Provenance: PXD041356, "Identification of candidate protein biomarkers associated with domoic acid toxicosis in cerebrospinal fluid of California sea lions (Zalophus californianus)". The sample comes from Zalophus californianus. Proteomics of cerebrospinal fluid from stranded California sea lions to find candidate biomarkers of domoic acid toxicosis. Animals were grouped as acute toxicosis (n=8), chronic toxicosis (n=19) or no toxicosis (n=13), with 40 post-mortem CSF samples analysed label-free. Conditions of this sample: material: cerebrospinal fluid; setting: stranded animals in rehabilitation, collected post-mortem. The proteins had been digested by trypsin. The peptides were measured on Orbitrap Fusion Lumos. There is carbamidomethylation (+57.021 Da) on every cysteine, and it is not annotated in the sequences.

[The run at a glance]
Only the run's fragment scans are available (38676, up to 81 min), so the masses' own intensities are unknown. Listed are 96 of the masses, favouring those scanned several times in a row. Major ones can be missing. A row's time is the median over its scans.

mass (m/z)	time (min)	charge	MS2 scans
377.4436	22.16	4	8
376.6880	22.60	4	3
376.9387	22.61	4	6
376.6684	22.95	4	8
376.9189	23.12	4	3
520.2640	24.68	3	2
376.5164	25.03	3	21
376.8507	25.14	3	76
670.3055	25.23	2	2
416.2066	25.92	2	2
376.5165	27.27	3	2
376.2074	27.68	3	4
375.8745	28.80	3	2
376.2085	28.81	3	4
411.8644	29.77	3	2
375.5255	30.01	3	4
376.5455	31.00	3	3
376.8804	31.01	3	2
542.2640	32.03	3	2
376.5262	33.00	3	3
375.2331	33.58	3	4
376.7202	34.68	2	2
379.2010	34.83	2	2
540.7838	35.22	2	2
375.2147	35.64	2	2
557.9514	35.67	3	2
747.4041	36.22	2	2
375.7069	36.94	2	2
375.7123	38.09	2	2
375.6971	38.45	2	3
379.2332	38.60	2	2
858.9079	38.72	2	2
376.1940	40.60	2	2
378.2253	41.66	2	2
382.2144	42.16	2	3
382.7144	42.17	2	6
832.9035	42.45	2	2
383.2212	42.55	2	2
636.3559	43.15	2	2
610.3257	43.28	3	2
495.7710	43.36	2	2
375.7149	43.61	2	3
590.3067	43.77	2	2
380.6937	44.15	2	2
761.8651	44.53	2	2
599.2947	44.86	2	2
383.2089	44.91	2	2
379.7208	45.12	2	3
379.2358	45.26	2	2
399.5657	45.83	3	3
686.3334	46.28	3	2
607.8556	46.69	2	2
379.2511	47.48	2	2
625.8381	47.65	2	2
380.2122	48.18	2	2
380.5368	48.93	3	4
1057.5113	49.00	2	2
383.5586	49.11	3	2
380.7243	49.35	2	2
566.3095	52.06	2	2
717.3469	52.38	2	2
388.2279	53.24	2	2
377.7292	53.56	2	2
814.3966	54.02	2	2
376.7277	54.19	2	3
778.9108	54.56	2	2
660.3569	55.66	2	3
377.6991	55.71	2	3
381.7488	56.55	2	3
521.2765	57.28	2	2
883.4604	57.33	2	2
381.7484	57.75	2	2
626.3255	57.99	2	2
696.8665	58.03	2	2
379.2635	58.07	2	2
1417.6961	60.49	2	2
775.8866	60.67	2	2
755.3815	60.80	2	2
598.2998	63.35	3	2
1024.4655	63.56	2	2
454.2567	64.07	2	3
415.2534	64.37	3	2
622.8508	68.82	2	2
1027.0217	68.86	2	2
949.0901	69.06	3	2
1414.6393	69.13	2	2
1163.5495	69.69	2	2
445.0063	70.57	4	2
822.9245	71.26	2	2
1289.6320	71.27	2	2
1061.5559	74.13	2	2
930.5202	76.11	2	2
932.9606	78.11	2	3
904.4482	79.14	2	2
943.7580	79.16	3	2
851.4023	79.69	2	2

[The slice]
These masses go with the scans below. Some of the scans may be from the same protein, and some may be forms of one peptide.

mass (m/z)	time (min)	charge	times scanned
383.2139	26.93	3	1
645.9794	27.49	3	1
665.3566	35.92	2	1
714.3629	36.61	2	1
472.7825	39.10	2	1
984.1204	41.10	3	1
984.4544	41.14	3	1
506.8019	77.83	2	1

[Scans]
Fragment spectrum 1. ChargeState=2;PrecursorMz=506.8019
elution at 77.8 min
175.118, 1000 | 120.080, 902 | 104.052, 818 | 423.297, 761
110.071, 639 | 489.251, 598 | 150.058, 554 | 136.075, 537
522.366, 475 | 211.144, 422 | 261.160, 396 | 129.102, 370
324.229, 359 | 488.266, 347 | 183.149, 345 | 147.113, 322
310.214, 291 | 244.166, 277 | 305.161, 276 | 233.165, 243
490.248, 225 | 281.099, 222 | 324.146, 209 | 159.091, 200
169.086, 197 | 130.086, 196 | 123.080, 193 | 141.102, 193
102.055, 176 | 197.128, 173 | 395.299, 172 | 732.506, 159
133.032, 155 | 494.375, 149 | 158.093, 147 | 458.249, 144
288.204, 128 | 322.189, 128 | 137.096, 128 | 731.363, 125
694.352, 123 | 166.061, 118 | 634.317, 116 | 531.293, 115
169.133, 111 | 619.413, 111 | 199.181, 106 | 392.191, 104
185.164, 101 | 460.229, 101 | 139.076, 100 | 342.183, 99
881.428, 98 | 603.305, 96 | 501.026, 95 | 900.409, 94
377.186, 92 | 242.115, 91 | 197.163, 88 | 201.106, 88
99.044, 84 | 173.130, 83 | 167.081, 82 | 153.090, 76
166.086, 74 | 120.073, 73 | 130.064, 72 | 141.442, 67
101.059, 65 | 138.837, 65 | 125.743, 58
Candidate peptides: {"VPIIVPIMM": "99%"}
From: AP-3 complex subunit beta (AP3B2, A0A6J2B6C3)
Ions assigned: [(150.058, "y1"), (281.099, "y2"), (197.128, "b2"), (310.214, "b3"), (423.297, "b4"), (522.366, "b5"), (619.413, "b6"), (732.506, "b7"), (169.133, "a2"), (324.229, "int PII"), (342.183, "int PIM"), (104.052, "immonium M")]

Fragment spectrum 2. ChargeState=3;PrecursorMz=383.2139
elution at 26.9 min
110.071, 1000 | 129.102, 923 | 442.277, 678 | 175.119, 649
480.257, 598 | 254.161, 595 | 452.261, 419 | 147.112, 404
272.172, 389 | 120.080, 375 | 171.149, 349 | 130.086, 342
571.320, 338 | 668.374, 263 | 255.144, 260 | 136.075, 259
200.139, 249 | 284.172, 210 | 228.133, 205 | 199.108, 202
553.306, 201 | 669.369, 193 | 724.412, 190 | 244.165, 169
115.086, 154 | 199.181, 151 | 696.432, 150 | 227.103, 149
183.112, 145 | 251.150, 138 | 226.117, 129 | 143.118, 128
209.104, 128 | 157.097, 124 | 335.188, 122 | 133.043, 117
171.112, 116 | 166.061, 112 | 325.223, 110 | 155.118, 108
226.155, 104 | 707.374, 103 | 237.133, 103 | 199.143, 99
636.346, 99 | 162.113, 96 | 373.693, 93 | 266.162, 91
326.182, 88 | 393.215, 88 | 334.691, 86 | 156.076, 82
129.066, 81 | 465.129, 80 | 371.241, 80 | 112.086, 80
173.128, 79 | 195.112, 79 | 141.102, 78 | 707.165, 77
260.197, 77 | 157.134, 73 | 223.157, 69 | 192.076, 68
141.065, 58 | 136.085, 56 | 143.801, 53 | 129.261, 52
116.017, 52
Candidate peptides: {"RPPEPEAVPR": "99%"}
From: Fibulin-2 (FBLN2, A0A6J2CE47)
Ions assigned: [(175.119, "y1"), (272.172, "y2"), (371.241, "y3"), (442.277, "y4"), (571.320, "y5"), (668.374, "y6"), (334.691, "y6^2"), (254.161, "b2"), (480.257, "b4"), (255.144, "y2-NH3"), (553.306, "y5-H2O"), (237.133, "b2-NH3"), (452.261, "a4"), (112.086, "immonium R-NH3")]

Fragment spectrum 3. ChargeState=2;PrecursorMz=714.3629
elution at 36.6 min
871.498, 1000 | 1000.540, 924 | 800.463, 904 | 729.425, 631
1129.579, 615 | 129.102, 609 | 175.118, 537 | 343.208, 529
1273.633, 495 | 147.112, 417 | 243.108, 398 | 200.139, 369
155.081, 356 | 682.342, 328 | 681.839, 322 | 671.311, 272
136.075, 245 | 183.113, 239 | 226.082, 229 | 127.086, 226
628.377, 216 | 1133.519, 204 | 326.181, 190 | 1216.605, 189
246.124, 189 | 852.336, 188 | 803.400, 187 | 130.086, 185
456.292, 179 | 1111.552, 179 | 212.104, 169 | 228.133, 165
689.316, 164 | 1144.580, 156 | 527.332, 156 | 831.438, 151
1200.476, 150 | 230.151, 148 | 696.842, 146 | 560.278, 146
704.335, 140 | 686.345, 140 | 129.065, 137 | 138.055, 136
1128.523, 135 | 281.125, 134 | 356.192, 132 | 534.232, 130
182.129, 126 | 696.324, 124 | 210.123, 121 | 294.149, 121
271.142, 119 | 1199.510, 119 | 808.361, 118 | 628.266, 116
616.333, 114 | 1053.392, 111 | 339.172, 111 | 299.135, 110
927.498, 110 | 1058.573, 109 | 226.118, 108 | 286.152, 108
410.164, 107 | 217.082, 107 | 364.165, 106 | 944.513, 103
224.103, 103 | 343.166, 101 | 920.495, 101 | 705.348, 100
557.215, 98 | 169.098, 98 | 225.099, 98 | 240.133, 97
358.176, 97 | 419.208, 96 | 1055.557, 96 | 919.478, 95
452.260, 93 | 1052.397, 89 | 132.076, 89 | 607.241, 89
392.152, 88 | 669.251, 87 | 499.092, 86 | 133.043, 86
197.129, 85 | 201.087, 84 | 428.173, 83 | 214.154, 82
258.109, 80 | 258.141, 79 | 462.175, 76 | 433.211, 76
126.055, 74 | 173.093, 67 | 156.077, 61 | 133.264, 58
Candidate peptides: {"GPGSEEAATTALPAR": "99%"}
From: AP-3 complex subunit beta (AP3B2, A0A6J2B6C3)
Ions assigned: [(175.118, "y1"), (343.208, "y3"), (456.292, "y4"), (527.332, "y5"), (628.377, "y6"), (729.425, "y7"), (800.463, "y8"), (871.498, "y9"), (1000.540, "y10"), (1129.579, "y11"), (1216.605, "y12"), (1273.633, "y13"), (155.081, "b2"), (212.104, "b3"), (299.135, "b4"), (428.173, "b5"), (557.215, "b6"), (628.266, "b7"), (326.181, "y3-NH3"), (281.125, "b4-H2O"), (410.164, "b5-H2O"), (127.086, "a2"), (271.142, "a4"), (705.348, "precursor-H2O^2"), (169.098, "int PA"), (173.093, "int AT"), (201.087, "int EA"), (217.082, "int SE")]

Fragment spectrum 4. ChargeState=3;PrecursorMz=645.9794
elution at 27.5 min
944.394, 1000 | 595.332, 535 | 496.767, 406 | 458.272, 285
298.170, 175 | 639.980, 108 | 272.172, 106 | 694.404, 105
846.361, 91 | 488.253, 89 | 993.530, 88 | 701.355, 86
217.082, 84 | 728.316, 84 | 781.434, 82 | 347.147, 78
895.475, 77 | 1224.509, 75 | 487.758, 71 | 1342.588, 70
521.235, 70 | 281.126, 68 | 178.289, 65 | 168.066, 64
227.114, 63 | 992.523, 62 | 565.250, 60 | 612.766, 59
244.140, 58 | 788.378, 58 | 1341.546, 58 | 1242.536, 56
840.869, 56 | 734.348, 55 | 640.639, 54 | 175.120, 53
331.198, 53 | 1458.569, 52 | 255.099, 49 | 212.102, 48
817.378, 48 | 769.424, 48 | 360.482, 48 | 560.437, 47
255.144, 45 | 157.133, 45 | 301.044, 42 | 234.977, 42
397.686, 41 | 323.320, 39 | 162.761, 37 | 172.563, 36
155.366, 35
Candidate peptides: {"SRPEEETDPNSVHSVPR": "99%"}
From: Fibulin-2 (FBLN2, A0A6J2CE47)
Ions assigned: [(175.120, "y1"), (272.172, "y2"), (458.272, "y4"), (595.332, "y5"), (298.170, "y5^2"), (694.404, "y6"), (781.434, "y7"), (895.475, "y8"), (992.523, "y9"), (496.767, "y9^2"), (244.140, "b2"), (728.316, "b6"), (944.394, "b8"), (521.235, "b9^2"), (1242.536, "b11"), (255.144, "y2-NH3"), (487.758, "y9-H2O^2"), (488.253, "y9-NH3^2"), (227.114, "b2-NH3"), (1224.509, "b11-H2O"), (612.766, "b11-H2O^2"), (639.980, "precursor-H2O^3"), (212.102, "int PN"), (217.082, "int TD")]

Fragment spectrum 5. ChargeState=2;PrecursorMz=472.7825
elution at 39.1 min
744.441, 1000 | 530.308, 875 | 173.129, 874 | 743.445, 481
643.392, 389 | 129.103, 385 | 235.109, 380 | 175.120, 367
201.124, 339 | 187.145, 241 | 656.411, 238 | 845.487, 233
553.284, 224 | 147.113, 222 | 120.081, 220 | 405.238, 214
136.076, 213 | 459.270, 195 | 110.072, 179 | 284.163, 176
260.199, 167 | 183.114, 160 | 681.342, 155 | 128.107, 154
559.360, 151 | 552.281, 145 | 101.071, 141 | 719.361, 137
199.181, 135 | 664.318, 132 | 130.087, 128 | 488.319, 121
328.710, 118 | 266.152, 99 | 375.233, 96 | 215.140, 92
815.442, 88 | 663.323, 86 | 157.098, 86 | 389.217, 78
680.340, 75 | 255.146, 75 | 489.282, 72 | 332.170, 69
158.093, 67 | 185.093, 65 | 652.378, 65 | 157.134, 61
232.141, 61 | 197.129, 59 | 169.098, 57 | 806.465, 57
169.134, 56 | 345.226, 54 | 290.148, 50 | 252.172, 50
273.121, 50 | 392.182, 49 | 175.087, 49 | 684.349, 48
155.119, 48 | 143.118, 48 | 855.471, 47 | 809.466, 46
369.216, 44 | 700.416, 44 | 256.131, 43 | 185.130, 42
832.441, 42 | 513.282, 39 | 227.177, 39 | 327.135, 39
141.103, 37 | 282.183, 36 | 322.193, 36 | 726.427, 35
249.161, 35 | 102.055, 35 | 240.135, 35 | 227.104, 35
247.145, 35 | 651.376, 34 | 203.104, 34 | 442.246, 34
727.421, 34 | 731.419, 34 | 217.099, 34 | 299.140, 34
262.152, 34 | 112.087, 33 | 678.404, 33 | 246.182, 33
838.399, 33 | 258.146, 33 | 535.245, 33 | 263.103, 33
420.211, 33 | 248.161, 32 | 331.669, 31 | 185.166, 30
Candidate peptides: {"VTTIANLGR": "99%"}
From: AP-3 complex subunit beta (AP3B2, A0A6J2B6C3)
Ions assigned: [(175.120, "y1"), (232.141, "y2"), (345.226, "y3"), (459.270, "y4"), (530.308, "y5"), (643.392, "y6"), (744.441, "y7"), (845.487, "y8"), (201.124, "b2"), (158.093, "y1-NH3"), (442.246, "y4-NH3"), (513.282, "y5-NH3"), (726.427, "y7-H2O"), (183.114, "b2-H2O"), (284.163, "b3-H2O"), (173.129, "a2"), (112.087, "immonium R-NH3")]
Another precursor seems to contribute: TVSPALISR, 2+, precursor 472.28. Ions: y2 262.152, y3 375.233, y4 488.319, y5 559.360, y6 656.411, y7 743.445

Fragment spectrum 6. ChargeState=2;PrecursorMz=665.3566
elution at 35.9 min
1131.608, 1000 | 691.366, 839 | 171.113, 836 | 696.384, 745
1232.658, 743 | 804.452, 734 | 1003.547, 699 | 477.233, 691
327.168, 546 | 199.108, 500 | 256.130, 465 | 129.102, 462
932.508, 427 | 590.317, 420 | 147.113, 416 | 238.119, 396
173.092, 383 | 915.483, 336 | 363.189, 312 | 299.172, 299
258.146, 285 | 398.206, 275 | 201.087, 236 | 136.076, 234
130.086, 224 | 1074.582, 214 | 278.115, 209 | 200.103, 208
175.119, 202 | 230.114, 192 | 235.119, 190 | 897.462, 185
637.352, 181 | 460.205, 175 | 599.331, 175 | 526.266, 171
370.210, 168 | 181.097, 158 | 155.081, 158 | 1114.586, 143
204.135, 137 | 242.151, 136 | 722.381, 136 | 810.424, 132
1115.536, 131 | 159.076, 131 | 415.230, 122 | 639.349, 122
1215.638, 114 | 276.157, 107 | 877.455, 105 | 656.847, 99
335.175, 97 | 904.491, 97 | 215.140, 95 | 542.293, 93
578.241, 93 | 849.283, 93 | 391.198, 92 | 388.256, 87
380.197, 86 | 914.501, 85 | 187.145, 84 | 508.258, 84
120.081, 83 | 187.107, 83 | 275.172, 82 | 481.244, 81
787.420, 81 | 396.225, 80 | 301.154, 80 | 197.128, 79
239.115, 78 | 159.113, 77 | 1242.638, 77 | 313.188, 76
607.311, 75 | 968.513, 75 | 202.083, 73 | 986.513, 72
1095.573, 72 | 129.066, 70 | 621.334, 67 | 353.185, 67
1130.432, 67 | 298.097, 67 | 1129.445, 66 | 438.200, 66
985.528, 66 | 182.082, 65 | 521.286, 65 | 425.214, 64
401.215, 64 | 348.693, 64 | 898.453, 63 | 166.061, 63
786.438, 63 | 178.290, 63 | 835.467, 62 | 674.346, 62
Candidate peptides: {"PTGAAQLTINSEK": "99%"}
From: AP-3 complex subunit beta (AP3B2, A0A6J2B6C3)
Ions assigned: [(147.113, "y1"), (276.157, "y2"), (363.189, "y3"), (477.233, "y4"), (590.317, "y5"), (691.366, "y6"), (804.452, "y7"), (932.508, "y8"), (1003.547, "y9"), (1074.582, "y10"), (1131.608, "y11"), (1232.658, "y12"), (199.108, "b2"), (256.130, "b3"), (327.168, "b4"), (398.206, "b5"), (526.266, "b6"), (639.349, "b7"), (129.102, "y1-H2O"), (130.086, "y1-NH3"), (258.146, "y2-H2O"), (460.205, "y4-NH3"), (786.438, "y7-H2O"), (787.420, "y7-NH3"), (914.501, "y8-H2O"), (915.483, "y8-NH3"), (985.528, "y9-H2O"), (986.513, "y9-NH3"), (1114.586, "y11-NH3"), (1215.638, "y12-NH3"), (181.097, "b2-H2O"), (238.119, "b3-H2O"), (380.197, "b5-H2O"), (508.258, "b6-H2O"), (621.334, "b7-H2O"), (722.381, "b8-H2O"), (835.467, "b9-H2O"), (171.113, "a2"), (299.172, "a4"), (370.210, "a5"), (656.847, "precursor-NH3^2"), (129.066, "int GA"), (159.076, "int TG"), (187.145, "int LT-CO"), (197.128, "int LT-H2O"), (200.103, "int AQ"), (202.083, "int NS"), (215.140, "int LT"), (230.114, "int TGA"), (242.151, "int QL"), (301.154, "int TGAA"), (313.188, "int AQL")]

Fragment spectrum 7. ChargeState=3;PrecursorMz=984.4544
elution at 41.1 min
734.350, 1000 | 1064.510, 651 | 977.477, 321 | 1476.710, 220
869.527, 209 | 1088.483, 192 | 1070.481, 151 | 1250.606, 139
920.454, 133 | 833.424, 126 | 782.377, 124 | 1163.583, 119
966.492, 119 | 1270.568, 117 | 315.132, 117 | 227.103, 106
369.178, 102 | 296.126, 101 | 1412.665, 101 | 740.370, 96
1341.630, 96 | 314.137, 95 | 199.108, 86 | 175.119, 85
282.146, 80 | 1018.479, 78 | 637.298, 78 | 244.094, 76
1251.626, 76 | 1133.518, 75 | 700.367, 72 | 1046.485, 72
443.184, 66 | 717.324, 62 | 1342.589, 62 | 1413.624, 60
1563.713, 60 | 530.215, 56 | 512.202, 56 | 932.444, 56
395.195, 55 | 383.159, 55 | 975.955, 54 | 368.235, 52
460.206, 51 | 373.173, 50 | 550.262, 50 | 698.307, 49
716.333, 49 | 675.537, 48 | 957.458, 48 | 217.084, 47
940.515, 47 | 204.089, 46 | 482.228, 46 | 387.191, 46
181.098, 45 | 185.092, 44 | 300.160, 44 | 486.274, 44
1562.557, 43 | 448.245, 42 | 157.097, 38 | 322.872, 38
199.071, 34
Candidate peptides: {"EDKSPSEESVPTTSPESVSGSVPSSGSSGR picked at isotope +1": "99%"}
From: UV excision repair protein RAD23 (RAD23A, A0A6J2CG80)
Ions assigned: [(175.119, "y1"), (550.262, "y6"), (637.298, "y7"), (734.350, "y8"), (833.424, "y9"), (920.454, "y10"), (977.477, "y11"), (1064.510, "y12"), (1163.583, "y13"), (1250.606, "y14"), (1476.710, "y16"), (1563.713, "y17"), (782.377, "y17^2"), (373.173, "b3"), (460.206, "b4"), (1088.483, "b10"), (716.333, "y8-H2O"), (717.324, "y8-NH3"), (1046.485, "y12-H2O"), (443.184, "b4-NH3"), (314.137, "b6-NH3^2"), (1070.481, "b10-H2O"), (217.084, "a2"), (181.098, "int PT-H2O"), (199.108, "int PT"), (227.103, "int PE"), (282.146, "int PTT-H2O"), (300.160, "int PTT"), (387.191, "int PTTS"), (530.215, "int PSEES")]

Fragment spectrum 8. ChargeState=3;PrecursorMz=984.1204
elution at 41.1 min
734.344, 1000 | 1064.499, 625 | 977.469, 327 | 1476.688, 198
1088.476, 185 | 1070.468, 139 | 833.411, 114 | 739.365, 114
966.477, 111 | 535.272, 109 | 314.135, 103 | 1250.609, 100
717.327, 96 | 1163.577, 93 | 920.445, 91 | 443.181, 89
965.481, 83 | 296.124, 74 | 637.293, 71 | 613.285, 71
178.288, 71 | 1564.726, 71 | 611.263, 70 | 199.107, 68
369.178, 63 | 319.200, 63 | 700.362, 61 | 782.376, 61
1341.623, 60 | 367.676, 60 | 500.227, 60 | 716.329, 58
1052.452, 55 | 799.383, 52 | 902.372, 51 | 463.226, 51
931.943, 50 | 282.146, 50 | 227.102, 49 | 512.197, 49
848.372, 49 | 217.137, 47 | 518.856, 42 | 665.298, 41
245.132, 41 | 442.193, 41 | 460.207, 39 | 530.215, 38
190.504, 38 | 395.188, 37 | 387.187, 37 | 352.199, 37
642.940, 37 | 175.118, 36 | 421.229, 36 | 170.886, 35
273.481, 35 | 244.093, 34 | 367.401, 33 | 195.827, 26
Candidate peptides: {"EDKSPSEESVPTTSPESVSGSVPSSGSSGR": "99%"}
From: UV excision repair protein RAD23 (RAD23A, A0A6J2CG80)
Ions assigned: [(175.118, "y1"), (463.226, "y5"), (637.293, "y7"), (734.344, "y8"), (367.676, "y8^2"), (833.411, "y9"), (920.445, "y10"), (977.469, "y11"), (1064.499, "y12"), (1163.577, "y13"), (1250.609, "y14"), (1476.688, "y16"), (782.376, "y17^2"), (931.943, "y20^2"), (460.207, "b4"), (902.372, "b8"), (1088.476, "b10"), (716.329, "y8-H2O"), (717.327, "y8-NH3"), (442.193, "b4-H2O"), (443.181, "b4-NH3"), (314.135, "b6-NH3^2"), (1070.468, "b10-H2O"), (199.107, "int PT"), (227.102, "int PE"), (387.187, "int PTTS"), (613.285, "int PTTSPE")]

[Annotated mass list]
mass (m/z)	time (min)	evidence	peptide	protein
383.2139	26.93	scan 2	RPPEPEAVPR	FBLN2
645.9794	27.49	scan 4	SRPEEETDPNSVHSVPR	FBLN2
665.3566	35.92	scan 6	PTGAAQLTINSEK	AP3B2
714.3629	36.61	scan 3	GPGSEEAATTALPAR	AP3B2
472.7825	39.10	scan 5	VTTIANLGR	AP3B2
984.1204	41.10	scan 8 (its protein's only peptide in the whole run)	EDKSPSEESVPTTSPESVSGSVPSSGSSGR	RAD23A (rests on one peptide)
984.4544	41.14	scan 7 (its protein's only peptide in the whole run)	EDKSPSEESVPTTSPESVSGSVPSSGSSGR picked at isotope +1	RAD23A (rests on one peptide)
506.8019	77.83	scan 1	VPIIVPIMM	AP3B2

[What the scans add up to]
- Scans 1, 3, 5 and 6: 4 peptides of AP-3 complex subunit beta (AP3B2, A0A6J2B6C3). These scans cover residues 184-192, 324-338, 1059-1067 and 1097-1109 of its 1126 residues.
- Scans 2 and 4: 2 peptides of Fibulin-2 (FBLN2, A0A6J2CE47). These scans cover residues 412-428 and 563-572 of its 1228 residues.